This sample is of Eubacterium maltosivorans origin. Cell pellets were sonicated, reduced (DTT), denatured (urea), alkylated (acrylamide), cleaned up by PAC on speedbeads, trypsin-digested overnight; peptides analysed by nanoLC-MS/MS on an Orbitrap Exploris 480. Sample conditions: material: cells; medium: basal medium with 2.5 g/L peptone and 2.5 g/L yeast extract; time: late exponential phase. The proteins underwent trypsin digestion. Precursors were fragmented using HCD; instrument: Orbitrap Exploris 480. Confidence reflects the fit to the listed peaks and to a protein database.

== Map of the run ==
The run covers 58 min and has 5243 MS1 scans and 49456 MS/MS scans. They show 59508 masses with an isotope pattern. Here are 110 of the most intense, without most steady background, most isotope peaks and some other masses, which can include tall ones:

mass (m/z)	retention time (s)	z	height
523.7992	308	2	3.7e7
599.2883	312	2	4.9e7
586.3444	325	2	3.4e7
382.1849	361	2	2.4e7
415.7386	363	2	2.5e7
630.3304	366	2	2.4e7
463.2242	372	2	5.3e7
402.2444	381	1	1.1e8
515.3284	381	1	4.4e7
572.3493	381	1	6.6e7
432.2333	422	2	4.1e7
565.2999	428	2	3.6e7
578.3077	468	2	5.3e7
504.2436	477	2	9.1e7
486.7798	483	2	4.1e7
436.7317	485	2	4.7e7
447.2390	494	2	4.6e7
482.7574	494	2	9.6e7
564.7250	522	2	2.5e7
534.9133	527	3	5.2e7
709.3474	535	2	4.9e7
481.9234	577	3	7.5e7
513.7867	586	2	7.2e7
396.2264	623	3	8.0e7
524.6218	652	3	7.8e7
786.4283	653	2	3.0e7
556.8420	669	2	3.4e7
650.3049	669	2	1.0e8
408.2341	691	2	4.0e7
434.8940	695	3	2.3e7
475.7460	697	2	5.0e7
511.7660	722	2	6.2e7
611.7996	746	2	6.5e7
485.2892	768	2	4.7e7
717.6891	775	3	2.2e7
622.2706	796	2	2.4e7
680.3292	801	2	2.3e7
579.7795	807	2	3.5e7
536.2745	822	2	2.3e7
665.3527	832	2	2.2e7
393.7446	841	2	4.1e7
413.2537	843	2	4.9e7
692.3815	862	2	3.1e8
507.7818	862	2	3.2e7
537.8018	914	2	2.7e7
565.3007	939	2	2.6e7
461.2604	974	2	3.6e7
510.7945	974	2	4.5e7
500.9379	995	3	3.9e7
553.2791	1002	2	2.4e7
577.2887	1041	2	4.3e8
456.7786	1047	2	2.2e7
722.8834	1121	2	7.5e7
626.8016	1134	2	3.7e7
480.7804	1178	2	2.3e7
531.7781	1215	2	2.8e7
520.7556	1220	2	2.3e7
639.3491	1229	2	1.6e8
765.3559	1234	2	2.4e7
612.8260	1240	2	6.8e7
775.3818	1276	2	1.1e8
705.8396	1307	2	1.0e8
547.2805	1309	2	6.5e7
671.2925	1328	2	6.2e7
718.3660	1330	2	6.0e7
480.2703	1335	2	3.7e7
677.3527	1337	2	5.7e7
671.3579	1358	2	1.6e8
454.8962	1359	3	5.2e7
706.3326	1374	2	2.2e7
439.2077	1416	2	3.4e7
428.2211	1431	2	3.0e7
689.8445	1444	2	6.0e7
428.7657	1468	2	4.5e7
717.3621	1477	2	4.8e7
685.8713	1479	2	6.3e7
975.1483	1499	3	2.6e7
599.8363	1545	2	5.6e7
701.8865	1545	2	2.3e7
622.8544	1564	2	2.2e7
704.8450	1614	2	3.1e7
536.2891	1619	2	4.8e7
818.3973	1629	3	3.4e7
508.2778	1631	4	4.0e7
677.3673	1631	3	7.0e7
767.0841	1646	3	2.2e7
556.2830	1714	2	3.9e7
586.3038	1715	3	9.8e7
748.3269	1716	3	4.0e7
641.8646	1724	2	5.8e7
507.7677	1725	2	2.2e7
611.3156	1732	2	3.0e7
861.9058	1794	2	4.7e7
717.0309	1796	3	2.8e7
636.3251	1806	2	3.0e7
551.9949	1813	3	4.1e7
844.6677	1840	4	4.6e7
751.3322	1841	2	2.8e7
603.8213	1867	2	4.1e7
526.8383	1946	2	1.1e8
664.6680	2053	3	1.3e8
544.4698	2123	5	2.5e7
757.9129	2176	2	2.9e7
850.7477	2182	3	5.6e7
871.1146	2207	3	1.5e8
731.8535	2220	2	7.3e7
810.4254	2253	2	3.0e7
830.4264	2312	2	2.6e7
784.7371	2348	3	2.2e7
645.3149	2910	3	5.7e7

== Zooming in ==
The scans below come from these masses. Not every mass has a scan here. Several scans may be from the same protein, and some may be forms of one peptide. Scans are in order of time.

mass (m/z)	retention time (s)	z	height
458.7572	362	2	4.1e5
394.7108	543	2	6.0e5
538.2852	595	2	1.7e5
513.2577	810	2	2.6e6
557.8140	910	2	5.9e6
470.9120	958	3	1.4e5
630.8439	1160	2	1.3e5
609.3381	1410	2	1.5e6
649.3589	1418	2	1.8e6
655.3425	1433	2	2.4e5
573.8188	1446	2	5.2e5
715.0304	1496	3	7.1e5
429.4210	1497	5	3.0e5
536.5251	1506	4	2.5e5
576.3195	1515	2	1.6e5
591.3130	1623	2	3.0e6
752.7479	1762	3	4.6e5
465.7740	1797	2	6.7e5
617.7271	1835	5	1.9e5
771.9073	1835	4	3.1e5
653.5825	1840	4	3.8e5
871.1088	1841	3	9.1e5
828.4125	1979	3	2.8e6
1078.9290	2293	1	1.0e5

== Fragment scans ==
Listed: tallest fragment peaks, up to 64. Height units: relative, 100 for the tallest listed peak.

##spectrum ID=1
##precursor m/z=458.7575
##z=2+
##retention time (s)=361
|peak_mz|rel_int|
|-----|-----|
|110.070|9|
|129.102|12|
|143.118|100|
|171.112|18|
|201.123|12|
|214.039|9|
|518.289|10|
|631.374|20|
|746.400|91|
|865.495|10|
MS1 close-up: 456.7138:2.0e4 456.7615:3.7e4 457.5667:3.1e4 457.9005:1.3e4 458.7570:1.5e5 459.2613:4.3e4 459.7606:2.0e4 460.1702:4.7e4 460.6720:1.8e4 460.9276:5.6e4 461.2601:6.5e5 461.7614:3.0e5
Possible peptides:
  GIDINEKK (90%)
From: Trimethylamine methyltransferase (CPZ25_014370, A0A4P9CC87)
Annotation:
m/z 129.102: y1-H2O
m/z 143.118: a2
m/z 171.112: b2
m/z 518.289: y4
m/z 631.374: y5
m/z 746.400: y6

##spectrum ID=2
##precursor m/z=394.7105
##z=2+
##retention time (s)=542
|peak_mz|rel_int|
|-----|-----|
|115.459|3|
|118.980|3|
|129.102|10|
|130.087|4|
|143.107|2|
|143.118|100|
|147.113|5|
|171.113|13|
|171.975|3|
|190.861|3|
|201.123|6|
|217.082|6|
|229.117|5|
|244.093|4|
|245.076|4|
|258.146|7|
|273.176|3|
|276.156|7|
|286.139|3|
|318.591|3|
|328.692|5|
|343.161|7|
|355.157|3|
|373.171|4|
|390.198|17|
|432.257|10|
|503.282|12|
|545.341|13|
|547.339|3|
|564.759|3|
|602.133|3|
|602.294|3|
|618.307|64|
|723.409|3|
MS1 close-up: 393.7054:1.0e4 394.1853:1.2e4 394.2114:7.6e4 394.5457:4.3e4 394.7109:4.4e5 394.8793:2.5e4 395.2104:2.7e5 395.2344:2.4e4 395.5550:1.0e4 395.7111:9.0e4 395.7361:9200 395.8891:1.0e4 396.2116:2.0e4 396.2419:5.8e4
Against scan 1, the neutral mass is about 128.09 Da lighter. Shared peaks include scan 1's b2. Moved by the same mass: scan 1's y4 to 390.198 (y3 here), y5 to 503.282 (y4 here), y6 to 618.307 (y5 here).
Possible peptides:
  GIDINEK (99%)
From: Trimethylamine methyltransferase (CPZ25_014370, A0A4P9CC87)
Annotation:
m/z 129.102: y1-H2O
m/z 130.087: y1-NH3
m/z 143.118: a2
m/z 147.113: y1
m/z 171.113: b2
m/z 201.123: internal ID-CO
m/z 229.117: internal ID
m/z 244.093: internal NE
m/z 258.146: a3
m/z 276.156: y2
m/z 286.139: b3
m/z 343.161: internal DIN
m/z 373.171: y3-NH3
m/z 390.198: y3
m/z 503.282: y4
m/z 618.307: y5

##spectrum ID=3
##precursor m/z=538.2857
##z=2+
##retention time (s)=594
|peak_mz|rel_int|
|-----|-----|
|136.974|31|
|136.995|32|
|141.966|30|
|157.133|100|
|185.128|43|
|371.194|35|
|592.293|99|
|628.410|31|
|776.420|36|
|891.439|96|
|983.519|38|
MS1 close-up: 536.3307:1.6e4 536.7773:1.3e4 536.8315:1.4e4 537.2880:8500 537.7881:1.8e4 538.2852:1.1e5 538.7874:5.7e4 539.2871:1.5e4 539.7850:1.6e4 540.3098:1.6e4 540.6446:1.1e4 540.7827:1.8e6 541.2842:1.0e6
Possible peptides:
  LADAITENTK (90%)
From: DegT/DnrJ/EryC1/StrS family aminotransferase (CPZ25_005860, A0A4P9C8B2)
Annotation:
m/z 157.133: a2
m/z 185.128: b2
m/z 371.194: b4
m/z 592.293: y5
m/z 776.420: y7
m/z 891.439: y8

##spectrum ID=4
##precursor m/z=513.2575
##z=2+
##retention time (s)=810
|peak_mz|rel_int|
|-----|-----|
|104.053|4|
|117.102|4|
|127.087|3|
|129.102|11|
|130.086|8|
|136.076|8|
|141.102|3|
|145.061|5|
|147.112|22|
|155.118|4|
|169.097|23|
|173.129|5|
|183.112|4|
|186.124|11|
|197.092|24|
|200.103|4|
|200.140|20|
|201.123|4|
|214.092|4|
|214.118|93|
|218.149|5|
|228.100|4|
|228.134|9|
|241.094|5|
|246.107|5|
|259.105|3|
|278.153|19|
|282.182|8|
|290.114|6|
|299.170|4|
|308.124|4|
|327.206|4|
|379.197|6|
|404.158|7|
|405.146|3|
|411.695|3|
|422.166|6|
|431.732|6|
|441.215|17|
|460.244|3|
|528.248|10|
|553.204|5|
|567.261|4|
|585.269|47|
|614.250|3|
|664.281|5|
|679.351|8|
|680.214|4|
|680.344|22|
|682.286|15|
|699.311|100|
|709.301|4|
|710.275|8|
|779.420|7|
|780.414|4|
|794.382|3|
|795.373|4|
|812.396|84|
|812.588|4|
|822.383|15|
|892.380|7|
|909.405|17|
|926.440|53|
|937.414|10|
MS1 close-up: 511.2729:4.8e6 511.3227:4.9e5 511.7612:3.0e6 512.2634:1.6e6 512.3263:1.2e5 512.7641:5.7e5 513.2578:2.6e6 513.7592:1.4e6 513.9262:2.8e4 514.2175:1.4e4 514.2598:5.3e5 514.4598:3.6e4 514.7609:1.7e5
Possible peptides:
  VNINGSYMK (99%)
From: IMP dehydrogenase (CPZ25_008460, A0A4P9C9K0)
Annotation:
m/z 104.053: Imm-M
m/z 129.102: y1-H2O
m/z 130.086: y1-NH3
m/z 136.076: Imm-Y
m/z 145.061: internal GS
m/z 147.112: y1
m/z 186.124: a2
m/z 197.092: b2-NH3
m/z 200.140: internal NI-CO
m/z 214.118: b2
m/z 228.134: internal NI
m/z 241.094: internal NGS-H2O
m/z 259.105: internal NGS
m/z 278.153: y2
m/z 290.114: internal GSY-H2O
m/z 308.124: internal GSY
m/z 327.206: b3
m/z 422.166: internal NGSY
m/z 441.215: y3
m/z 528.248: y4
m/z 567.261: y5-H2O
m/z 585.269: y5
m/z 682.286: y6-NH3
m/z 699.311: y6
m/z 794.382: y7-H2O
m/z 795.373: y7-NH3
m/z 812.396: y7
m/z 909.405: y8-NH3
m/z 926.440: y8

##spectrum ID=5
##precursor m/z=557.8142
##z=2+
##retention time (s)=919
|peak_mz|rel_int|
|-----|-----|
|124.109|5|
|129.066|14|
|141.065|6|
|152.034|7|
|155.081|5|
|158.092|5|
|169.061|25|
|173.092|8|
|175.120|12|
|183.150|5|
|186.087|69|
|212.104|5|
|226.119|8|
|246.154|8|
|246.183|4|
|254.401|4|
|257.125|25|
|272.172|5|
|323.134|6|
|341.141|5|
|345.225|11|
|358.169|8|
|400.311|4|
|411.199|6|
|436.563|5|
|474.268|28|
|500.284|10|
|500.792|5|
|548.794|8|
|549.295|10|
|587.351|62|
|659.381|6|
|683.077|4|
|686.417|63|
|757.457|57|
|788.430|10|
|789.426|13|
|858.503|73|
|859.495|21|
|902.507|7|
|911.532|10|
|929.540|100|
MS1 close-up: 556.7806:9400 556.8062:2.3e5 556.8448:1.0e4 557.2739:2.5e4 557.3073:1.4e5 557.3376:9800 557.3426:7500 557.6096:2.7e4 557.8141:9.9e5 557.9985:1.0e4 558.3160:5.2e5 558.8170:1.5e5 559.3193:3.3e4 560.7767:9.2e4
Possible peptides:
  GQATAVIEVAR (99%)
From: IMP dehydrogenase (CPZ25_008460, A0A4P9C9K0)
Annotation:
m/z 155.081: internal AT-H2O
m/z 158.092: a2
m/z 169.061: b2-NH3
m/z 173.092: internal AT
m/z 175.120: y1
m/z 186.087: b2
m/z 246.154: y2
m/z 257.125: b3
m/z 341.141: b4-NH3
m/z 345.225: y3
m/z 358.169: b4
m/z 411.199: b5-H2O
m/z 474.268: y4
m/z 549.295: prec-NH3++
m/z 587.351: y5
m/z 686.417: y6
m/z 757.457: y7
m/z 858.503: y8
m/z 911.532: y9-H2O
m/z 929.540: y9

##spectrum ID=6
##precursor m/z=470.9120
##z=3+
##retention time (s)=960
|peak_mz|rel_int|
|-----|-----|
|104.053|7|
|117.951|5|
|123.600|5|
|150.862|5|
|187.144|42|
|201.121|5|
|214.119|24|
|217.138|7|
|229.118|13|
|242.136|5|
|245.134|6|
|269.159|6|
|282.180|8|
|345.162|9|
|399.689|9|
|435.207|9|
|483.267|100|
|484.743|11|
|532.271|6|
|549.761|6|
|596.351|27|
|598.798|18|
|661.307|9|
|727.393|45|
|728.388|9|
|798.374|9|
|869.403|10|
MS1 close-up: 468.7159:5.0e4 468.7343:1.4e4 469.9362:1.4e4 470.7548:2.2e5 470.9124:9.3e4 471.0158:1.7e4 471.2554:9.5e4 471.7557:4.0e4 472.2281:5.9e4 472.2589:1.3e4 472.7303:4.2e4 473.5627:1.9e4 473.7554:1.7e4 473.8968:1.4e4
Possible peptides:
  TIVEVAHEEVER (99%)
From: Trimethylamine methyltransferase (CPZ25_014370, A0A4P9CC87)
Annotation:
m/z 187.144: a2
m/z 399.689: y6++
m/z 435.207: y7++
m/z 484.743: y8++
m/z 532.271: y4
m/z 598.798: y10++
m/z 661.307: y5
m/z 798.374: y6
m/z 869.403: y7
Looks chimeric with: GGVMLPNPR [z=2] - b3 214.119, y4 483.267, y5 596.351, y6 727.393

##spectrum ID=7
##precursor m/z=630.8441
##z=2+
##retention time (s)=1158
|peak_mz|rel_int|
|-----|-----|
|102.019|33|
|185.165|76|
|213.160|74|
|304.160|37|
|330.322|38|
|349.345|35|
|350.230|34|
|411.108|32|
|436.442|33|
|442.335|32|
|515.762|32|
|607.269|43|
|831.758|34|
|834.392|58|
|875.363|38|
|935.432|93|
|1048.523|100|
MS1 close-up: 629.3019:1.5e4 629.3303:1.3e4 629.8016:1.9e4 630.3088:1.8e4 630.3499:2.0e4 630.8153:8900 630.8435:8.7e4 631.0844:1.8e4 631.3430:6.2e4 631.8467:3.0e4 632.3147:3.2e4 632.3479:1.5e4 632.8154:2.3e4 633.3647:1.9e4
Possible peptides:
  VILTNLSTDER (99%)
From: DNA topoisomerase 3 (topB, A0A4P9CDX6)
Annotation:
m/z 185.165: a2
m/z 213.160: b2
m/z 304.160: y2
m/z 515.762: y9-H2O++
m/z 607.269: y5
m/z 834.392: y7
m/z 935.432: y8
m/z 1048.523: y9

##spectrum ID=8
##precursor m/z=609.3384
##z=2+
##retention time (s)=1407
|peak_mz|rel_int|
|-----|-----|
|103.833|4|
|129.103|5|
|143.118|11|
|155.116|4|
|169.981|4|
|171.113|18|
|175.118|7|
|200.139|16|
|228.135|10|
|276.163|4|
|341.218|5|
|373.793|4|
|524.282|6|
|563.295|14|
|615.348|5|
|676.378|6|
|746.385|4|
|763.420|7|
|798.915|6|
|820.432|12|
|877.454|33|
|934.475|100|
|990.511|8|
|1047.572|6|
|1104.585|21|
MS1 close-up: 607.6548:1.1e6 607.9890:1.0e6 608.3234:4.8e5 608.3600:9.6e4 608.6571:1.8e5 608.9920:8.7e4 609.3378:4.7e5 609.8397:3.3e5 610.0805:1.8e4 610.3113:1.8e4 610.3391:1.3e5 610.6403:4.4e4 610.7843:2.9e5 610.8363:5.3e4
Possible peptides:
  IGIGGGSIC[Propionamide]ITR (70%)
  none of these (30%)
From: IMP dehydrogenase (CPZ25_008460, A0A4P9C9K0), if the peptide is right
Annotation:
m/z 143.118: a2
m/z 171.113: b2
m/z 175.118: y1
m/z 228.135: internal GIG
m/z 276.163: y2
m/z 341.218: b4
m/z 524.282: y10++
m/z 563.295: y4
m/z 676.378: y5
m/z 746.385: y6-NH3
m/z 763.420: y6
m/z 820.432: y7
m/z 877.454: y8
m/z 934.475: y9
m/z 1047.572: y10
m/z 1104.585: y11

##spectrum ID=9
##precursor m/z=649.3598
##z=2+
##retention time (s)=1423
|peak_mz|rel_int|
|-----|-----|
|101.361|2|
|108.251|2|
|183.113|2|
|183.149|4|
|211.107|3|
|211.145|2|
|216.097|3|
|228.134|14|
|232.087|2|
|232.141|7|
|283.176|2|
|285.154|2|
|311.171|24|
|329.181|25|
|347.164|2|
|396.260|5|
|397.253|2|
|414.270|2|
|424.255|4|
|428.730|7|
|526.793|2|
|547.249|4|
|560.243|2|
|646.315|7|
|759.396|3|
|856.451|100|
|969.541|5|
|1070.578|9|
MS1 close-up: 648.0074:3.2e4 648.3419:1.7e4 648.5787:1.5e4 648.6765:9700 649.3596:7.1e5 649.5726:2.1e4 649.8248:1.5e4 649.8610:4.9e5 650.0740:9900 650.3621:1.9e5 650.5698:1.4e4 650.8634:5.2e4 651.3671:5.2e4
Possible peptides:
  LNTLPIVAEDGR (99%)
From: IMP dehydrogenase (CPZ25_008460, A0A4P9C9K0)
Annotation:
m/z 183.149: internal LP-CO
m/z 211.107: b2-NH3
m/z 211.145: internal LP
m/z 216.097: internal NT
m/z 228.134: b2
m/z 232.141: y2
m/z 311.171: b3-H2O
m/z 329.181: b3
m/z 347.164: y3
m/z 424.255: b4-H2O
m/z 428.730: y8++
m/z 526.793: y10-H2O++
m/z 547.249: y5
m/z 646.315: y6
m/z 759.396: y7
m/z 856.451: y8
m/z 969.541: y9
m/z 1070.578: y10

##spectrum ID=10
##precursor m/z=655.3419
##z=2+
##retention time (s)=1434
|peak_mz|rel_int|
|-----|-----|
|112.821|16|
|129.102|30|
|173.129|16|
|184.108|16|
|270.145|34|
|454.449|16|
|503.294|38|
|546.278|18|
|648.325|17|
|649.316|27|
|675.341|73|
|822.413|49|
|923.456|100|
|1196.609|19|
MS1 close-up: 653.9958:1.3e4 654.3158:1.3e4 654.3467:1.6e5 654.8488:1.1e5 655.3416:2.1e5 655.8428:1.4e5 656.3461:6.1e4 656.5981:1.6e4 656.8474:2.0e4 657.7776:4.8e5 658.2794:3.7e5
Possible peptides:
  ISSVTFGDIGSAR (90%)
From: DeoR/GlpR transcriptional regulator (CPZ25_008765, A0A4P9C7I6)
Annotation:
m/z 173.129: a2
m/z 270.145: b3-H2O
m/z 503.294: y5
m/z 546.278: y11-H2O++
m/z 675.341: y7
m/z 822.413: y8
m/z 923.456: y9

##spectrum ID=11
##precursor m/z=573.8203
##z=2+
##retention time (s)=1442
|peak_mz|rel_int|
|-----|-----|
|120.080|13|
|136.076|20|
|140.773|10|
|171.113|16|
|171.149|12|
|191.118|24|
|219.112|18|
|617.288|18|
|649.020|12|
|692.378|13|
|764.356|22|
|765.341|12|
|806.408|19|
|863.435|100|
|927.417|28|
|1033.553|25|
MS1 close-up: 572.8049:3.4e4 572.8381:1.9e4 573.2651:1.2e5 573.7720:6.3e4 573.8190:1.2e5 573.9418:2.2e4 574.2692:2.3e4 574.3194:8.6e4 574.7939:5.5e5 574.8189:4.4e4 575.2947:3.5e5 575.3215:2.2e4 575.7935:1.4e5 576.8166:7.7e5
Possible peptides:
  IGIGGGSICITR (90%)
From: IMP dehydrogenase (CPZ25_008460, A0A4P9C9K0)
Annotation:
m/z 171.113: b2
m/z 692.378: y6
m/z 806.408: y8
m/z 863.435: y9
m/z 1033.553: y11

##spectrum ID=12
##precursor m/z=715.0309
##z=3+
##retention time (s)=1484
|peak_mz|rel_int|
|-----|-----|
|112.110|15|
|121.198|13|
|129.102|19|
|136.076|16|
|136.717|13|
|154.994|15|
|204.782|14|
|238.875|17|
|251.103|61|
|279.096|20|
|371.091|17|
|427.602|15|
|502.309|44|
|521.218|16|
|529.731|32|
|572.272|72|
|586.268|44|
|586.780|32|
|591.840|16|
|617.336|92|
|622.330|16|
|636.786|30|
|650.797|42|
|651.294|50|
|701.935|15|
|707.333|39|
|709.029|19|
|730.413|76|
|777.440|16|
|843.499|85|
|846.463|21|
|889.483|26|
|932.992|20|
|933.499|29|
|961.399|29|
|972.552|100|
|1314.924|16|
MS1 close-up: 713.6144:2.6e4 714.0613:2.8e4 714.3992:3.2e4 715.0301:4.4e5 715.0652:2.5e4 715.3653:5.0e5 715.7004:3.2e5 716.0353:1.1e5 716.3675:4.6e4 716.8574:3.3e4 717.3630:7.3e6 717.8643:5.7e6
Possible peptides:
  DYSSHKENPLELLDAQKR (99%)
From: IMP dehydrogenase (CPZ25_008460, A0A4P9C9K0)
Annotation:
m/z 136.076: Imm-Y
m/z 251.103: a2
m/z 279.096: b2
m/z 502.309: y4
m/z 521.218: b9-NH3++
m/z 529.731: b9++
m/z 586.268: b10++
m/z 591.840: y10++
m/z 617.336: y5
m/z 622.330: y16+++
m/z 650.797: b11++
m/z 651.294: b11++ M+1
m/z 707.333: b12++
m/z 709.029: prec-H2O+++
m/z 730.413: y6
m/z 777.440: y13++
m/z 843.499: y7
m/z 889.483: y15++
m/z 932.992: y16++
m/z 933.499: y16++ M+1
m/z 961.399: b8
m/z 972.552: y8

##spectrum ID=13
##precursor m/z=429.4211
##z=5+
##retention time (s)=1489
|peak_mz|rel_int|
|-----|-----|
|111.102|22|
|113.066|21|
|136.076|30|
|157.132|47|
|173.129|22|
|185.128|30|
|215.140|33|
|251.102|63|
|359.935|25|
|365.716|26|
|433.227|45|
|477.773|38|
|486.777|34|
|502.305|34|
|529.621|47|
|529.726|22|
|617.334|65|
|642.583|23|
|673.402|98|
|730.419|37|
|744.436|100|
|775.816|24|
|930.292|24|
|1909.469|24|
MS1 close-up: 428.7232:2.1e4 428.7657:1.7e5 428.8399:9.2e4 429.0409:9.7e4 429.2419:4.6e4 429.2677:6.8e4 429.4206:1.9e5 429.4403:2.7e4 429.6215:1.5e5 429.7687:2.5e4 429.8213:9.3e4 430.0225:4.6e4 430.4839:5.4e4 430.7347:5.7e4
The same neutral mass as scan 12, at another charge and at about the same time. Recurring here: scan 12's b9++, y4, y5 and y6.
Possible peptides:
  DYSSHKENPLELLDAQKR (90%)
From: IMP dehydrogenase (CPZ25_008460, A0A4P9C9K0)
Annotation:
m/z 136.076: Imm-Y
m/z 251.102: a2
m/z 365.716: y6++
m/z 477.773: y8-H2O++
m/z 486.777: y8++
m/z 502.305: y4
m/z 529.726: b9++
m/z 617.334: y5
m/z 730.419: y6

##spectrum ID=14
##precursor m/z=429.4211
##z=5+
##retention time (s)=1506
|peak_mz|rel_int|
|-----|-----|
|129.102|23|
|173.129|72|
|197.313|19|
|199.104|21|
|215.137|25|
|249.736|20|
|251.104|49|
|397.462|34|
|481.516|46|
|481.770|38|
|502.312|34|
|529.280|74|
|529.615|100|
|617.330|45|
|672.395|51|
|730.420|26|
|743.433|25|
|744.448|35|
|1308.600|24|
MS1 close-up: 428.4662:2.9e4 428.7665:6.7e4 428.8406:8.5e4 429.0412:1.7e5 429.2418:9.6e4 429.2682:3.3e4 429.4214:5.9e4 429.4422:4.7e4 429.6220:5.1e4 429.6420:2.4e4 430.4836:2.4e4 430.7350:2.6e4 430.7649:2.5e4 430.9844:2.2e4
Same precursor as scan 13 and at about the same time. The peaks in common include that scan's y4, y5 and y6.
Possible peptides:
  DYSSHKENPLELLDAQKR (60%)
  none of these (40%)
From: IMP dehydrogenase (CPZ25_008460, A0A4P9C9K0), if the peptide is right
Annotation:
m/z 251.104: a2
m/z 502.312: y4
m/z 617.330: y5
m/z 730.420: y6

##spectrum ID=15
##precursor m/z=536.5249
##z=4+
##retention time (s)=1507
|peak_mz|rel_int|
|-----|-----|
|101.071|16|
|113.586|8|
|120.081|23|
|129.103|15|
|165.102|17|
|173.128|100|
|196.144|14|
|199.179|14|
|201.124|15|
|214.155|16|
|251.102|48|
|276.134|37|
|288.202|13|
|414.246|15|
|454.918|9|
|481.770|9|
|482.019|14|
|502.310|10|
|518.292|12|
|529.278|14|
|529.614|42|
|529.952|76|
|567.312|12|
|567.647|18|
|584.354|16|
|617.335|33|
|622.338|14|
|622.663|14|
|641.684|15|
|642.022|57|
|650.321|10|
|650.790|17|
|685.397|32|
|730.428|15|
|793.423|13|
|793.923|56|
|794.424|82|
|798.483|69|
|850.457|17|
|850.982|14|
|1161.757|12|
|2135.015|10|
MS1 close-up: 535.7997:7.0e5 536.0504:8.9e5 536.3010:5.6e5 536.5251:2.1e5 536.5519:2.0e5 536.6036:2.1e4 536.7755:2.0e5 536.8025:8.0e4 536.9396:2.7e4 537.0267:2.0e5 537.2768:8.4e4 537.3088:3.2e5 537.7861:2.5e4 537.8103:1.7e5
The same neutral mass as scan 12, at another charge and at about the same time. The peaks in common include scan 12's b11++, y4, y5, y6 and y16+++.
Possible peptides:
  DYSSHKENPLELLDAQKR (90%)
From: IMP dehydrogenase (CPZ25_008460, A0A4P9C9K0)
Annotation:
m/z 101.071: Imm-Q
m/z 251.102: a2
m/z 414.246: y3-NH3
m/z 502.310: y4
m/z 617.335: y5
m/z 622.338: y16+++
m/z 650.790: b11++
m/z 730.428: y6

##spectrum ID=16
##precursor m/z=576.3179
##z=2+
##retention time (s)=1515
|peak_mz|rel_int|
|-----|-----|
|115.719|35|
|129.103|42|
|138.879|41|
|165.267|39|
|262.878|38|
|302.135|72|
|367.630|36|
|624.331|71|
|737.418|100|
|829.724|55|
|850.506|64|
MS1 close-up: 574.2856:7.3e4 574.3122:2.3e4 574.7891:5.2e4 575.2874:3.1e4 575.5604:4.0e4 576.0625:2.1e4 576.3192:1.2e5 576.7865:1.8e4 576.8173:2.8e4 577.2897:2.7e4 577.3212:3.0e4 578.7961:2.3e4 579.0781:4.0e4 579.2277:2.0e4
Possible peptides:
  SDVILFSAATK (90%)
From: Probable GTP-binding protein EngB (engB, A0A4P9CCB7)
Annotation:
m/z 129.103: y1-H2O
m/z 302.135: b3
m/z 624.331: y6
m/z 737.418: y7
m/z 850.506: y8

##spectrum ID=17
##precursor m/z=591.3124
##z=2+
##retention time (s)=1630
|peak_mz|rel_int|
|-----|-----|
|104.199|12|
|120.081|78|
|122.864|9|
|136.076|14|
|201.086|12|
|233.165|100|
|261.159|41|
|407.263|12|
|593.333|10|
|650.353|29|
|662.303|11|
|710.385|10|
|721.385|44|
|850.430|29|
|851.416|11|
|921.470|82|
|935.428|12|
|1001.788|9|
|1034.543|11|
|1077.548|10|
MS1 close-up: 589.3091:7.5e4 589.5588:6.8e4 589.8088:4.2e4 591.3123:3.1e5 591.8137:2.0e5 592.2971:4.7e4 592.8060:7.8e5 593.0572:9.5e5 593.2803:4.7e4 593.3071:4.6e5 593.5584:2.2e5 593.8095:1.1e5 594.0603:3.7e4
Possible peptides:
  FLAEAGADFIK (99%)
From: IMP dehydrogenase (CPZ25_008460, A0A4P9C9K0)
Annotation:
m/z 120.081: Imm-F
m/z 201.086: internal AE
m/z 233.165: a2
m/z 261.159: b2
m/z 407.263: y3
m/z 593.333: y5
m/z 650.353: y6
m/z 721.385: y7
m/z 850.430: y8
m/z 921.470: y9
m/z 1034.543: y10

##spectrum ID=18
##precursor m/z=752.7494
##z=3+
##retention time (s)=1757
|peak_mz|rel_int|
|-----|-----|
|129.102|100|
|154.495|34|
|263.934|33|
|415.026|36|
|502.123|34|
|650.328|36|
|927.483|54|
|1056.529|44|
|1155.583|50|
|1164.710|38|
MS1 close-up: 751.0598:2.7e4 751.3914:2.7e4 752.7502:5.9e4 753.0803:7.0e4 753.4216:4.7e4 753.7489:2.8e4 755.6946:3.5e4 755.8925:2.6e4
Possible peptides:
  AKLTLVSSTSIVEGGAHDVMLK (60%)
  none of these (40%)
From: IMP dehydrogenase (CPZ25_008460, A0A4P9C9K0), if the peptide is right
Annotation:
m/z 129.102: y1-H2O
m/z 927.483: y9
m/z 1056.529: y10
m/z 1155.583: y11

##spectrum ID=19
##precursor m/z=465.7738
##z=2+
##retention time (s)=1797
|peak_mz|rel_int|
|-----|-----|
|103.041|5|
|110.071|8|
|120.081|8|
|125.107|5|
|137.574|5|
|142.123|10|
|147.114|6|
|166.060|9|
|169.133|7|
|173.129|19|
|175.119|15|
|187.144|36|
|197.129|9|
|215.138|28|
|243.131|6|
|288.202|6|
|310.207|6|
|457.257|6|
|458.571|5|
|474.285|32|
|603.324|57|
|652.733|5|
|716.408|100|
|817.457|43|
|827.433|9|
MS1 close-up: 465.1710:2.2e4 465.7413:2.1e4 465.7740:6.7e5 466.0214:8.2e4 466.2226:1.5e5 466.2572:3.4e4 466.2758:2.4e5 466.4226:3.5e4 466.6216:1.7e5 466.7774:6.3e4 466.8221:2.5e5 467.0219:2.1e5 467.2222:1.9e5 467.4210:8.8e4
Possible peptides:
  LTIEWIR (99%)
From: IMP dehydrogenase (CPZ25_008460, A0A4P9C9K0)
Annotation:
m/z 175.119: y1
m/z 187.144: a2
m/z 197.129: b2-H2O
m/z 215.138: b2
m/z 243.131: internal IE
m/z 288.202: y2
m/z 474.285: y3
m/z 603.324: y4
m/z 716.408: y5
m/z 817.457: y6

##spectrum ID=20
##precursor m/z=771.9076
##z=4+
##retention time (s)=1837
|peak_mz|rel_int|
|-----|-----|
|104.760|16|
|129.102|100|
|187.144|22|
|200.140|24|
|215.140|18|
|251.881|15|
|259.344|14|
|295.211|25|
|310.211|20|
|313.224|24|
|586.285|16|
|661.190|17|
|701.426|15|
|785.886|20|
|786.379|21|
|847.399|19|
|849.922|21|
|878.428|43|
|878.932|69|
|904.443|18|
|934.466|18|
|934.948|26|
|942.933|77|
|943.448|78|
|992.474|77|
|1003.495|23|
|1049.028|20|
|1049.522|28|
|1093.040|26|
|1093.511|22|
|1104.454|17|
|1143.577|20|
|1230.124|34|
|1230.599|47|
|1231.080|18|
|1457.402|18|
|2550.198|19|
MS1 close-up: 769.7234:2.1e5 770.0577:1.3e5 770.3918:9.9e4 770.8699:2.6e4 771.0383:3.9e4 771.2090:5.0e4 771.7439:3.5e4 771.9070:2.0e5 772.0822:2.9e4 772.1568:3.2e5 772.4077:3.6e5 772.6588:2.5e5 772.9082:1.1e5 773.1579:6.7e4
Possible peptides:
  AKLTLVSSTSIVEGGAHDVMLKDNGMSPVK (90%)
From: IMP dehydrogenase (CPZ25_008460, A0A4P9C9K0)
Annotation:
m/z 129.102: y1-H2O
m/z 200.140: b2
m/z 295.211: b3-H2O
m/z 313.224: b3
m/z 785.886: y14++
m/z 847.399: y8
m/z 849.922: y16++
m/z 878.428: y17++
m/z 878.932: y17++ M+1
m/z 992.474: y19++
m/z 1049.028: y20++
m/z 1049.522: y20++ M+1

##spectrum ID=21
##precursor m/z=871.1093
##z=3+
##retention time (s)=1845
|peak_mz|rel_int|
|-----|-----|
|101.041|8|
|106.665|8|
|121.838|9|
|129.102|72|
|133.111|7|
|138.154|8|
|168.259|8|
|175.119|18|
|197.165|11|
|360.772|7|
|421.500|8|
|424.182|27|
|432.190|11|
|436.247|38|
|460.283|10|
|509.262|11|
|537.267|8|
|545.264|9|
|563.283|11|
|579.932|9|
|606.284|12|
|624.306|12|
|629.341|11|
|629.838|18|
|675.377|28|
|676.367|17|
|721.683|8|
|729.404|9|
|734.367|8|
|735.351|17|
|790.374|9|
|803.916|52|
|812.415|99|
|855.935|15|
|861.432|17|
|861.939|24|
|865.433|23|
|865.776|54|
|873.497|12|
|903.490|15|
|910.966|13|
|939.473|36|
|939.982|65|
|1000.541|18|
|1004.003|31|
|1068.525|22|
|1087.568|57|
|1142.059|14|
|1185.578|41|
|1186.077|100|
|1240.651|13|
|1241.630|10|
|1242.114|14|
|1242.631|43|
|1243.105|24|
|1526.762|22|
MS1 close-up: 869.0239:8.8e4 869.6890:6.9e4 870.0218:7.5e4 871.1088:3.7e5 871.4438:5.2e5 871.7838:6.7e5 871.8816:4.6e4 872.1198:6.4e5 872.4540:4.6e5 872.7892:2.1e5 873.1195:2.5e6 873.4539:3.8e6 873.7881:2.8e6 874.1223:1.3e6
Possible peptides:
  KLSFEEGVDSYVPYAGPLRDNVR (99%)
From: IMP dehydrogenase (CPZ25_008460, A0A4P9C9K0)
Annotation:
m/z 175.119: y1
m/z 629.341: y11++
m/z 734.367: b6
m/z 803.916: y14++
m/z 861.432: y15++
m/z 861.939: y15++ M+1
m/z 865.433: prec-NH3+++
m/z 910.966: y16++
m/z 939.473: y17++
m/z 939.982: y17++ M+1
m/z 1004.003: y18++
m/z 1068.525: y19++
m/z 1142.059: y20++
m/z 1185.578: y21++
m/z 1186.077: y21++ M+1
m/z 1240.651: y11-NH3
m/z 1242.114: y22++

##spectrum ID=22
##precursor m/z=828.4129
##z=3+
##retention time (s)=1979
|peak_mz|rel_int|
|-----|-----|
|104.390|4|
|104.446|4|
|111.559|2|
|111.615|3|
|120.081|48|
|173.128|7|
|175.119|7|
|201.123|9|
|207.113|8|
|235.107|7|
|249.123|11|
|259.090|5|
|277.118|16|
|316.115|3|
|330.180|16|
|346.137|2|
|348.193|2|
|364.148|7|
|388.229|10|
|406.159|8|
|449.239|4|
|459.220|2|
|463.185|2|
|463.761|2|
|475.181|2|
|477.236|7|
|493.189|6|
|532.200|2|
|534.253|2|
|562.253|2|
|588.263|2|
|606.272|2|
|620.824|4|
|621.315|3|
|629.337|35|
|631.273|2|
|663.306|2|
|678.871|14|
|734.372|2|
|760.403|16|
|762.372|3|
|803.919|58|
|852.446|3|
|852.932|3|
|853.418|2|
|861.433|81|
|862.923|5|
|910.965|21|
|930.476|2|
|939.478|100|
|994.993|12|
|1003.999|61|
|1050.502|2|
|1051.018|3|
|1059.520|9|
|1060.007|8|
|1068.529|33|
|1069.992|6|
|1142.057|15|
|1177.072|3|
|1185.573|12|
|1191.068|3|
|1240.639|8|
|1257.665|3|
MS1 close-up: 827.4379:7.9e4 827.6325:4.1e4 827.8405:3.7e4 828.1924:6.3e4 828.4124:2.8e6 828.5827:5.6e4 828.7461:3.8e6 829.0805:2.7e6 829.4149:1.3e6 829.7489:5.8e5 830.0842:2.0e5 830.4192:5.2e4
Against scan 21, the neutral mass is about 128.09 Da lighter. Shared peaks include that scan's y14++, y15++, y16++, y17++, y18++, y19++, y20++ and y21++. Moved by the same mass: that scan's b6 to 606.272 (b5 here).
Possible peptides:
  LSFEEGVDSYVPYAGPLRDNVR (99%)
From: IMP dehydrogenase (CPZ25_008460, A0A4P9C9K0)
Annotation:
m/z 120.081: Imm-F
m/z 173.128: a2
m/z 175.119: y1
m/z 201.123: b2
m/z 207.113: internal SF-CO
m/z 235.107: internal SF
m/z 249.123: internal FE-CO
m/z 259.090: internal EE
m/z 277.118: internal FE
m/z 316.115: internal EEG
m/z 330.180: y5++
m/z 346.137: internal SFE-H2O
m/z 348.193: b3
m/z 364.148: internal SFE
m/z 388.229: y3
m/z 406.159: internal FEE
m/z 449.239: a4
m/z 459.220: b4-H2O
m/z 463.185: internal FEEG
m/z 463.761: y8++
m/z 477.236: b4
m/z 493.189: internal SFEE
m/z 588.263: b5-H2O
m/z 606.272: b5
m/z 620.824: y11-NH3++
m/z 629.337: y11++
m/z 663.306: b6
m/z 678.871: y12++
m/z 734.372: a7
m/z 760.403: y13++
m/z 762.372: b7
m/z 803.919: y14++
m/z 861.433: y15++
m/z 910.965: y16++
m/z 930.476: y17-H2O++
m/z 939.478: y17++
m/z 994.993: y18-H2O++
m/z 1003.999: y18++
m/z 1059.520: y19-H2O++
m/z 1060.007: y19-NH3++
m/z 1068.529: y19++
m/z 1142.057: y20++
m/z 1177.072: y21-NH3++
m/z 1185.573: y21++
m/z 1240.639: y11-NH3
m/z 1257.665: y11

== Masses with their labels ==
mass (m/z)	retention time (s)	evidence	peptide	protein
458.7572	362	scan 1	GIDINEKK	Trimethylamine methyltransferase (A0A4P9CC87)
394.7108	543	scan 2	GIDINEK	Trimethylamine methyltransferase (A0A4P9CC87)
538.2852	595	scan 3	LADAITENTK	DegT/DnrJ/EryC1/StrS family aminotransferase (A0A4P9C8B2)
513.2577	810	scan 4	VNINGSYMK	IMP dehydrogenase (A0A4P9C9K0)
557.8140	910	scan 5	GQATAVIEVAR	IMP dehydrogenase (A0A4P9C9K0)
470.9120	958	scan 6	TIVEVAHEEVER	Trimethylamine methyltransferase (A0A4P9CC87)
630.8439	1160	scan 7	VILTNLSTDER	topB
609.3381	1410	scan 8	IGIGGGSIC[Propionamide]ITR (uncertain)	IMP dehydrogenase (A0A4P9C9K0), if the peptide is right
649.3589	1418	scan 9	LNTLPIVAEDGR	IMP dehydrogenase (A0A4P9C9K0)
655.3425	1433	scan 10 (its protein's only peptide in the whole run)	ISSVTFGDIGSAR	DeoR/GlpR transcriptional regulator (A0A4P9C7I6) (rests on one peptide)
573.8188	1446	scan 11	IGIGGGSICITR	IMP dehydrogenase (A0A4P9C9K0)
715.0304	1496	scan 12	DYSSHKENPLELLDAQKR	IMP dehydrogenase (A0A4P9C9K0)
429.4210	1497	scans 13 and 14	DYSSHKENPLELLDAQKR	IMP dehydrogenase (A0A4P9C9K0)
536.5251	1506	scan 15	DYSSHKENPLELLDAQKR	IMP dehydrogenase (A0A4P9C9K0)
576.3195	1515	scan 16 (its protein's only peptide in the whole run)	SDVILFSAATK	engB (rests on one peptide)
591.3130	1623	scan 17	FLAEAGADFIK	IMP dehydrogenase (A0A4P9C9K0)
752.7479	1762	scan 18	AKLTLVSSTSIVEGGAHDVMLK (uncertain)	IMP dehydrogenase (A0A4P9C9K0), if the peptide is right
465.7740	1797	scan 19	LTIEWIR	IMP dehydrogenase (A0A4P9C9K0)
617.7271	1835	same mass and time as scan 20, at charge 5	AKLTLVSSTSIVEGGAHDVMLKDNGMSPVK	IMP dehydrogenase (A0A4P9C9K0)
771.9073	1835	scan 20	AKLTLVSSTSIVEGGAHDVMLKDNGMSPVK	IMP dehydrogenase (A0A4P9C9K0)
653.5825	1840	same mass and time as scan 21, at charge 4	KLSFEEGVDSYVPYAGPLRDNVR	IMP dehydrogenase (A0A4P9C9K0)
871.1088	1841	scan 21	KLSFEEGVDSYVPYAGPLRDNVR	IMP dehydrogenase (A0A4P9C9K0)
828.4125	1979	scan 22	LSFEEGVDSYVPYAGPLRDNVR	IMP dehydrogenase (A0A4P9C9K0)
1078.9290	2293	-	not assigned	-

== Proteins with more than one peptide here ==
- Scans 1, 2 and 6: 3 peptides of Trimethylamine methyltransferase (CPZ25_014370, A0A4P9CC87). These scans cover residues 383-390 and 439-450 of its 480 residues.
- Scans 4, 5, 9, 11, 12, 13, 15, 17, 19, 20, 21 and 22: 10 peptides of IMP dehydrogenase (CPZ25_008460, A0A4P9C9K0). These scans cover residues 194-205, 214-231, 272-278, 300-322, 330-340, 395-403, 426-448 and 473-502 of its 502 residues. Scans 8, 14 and 18 may belong here too.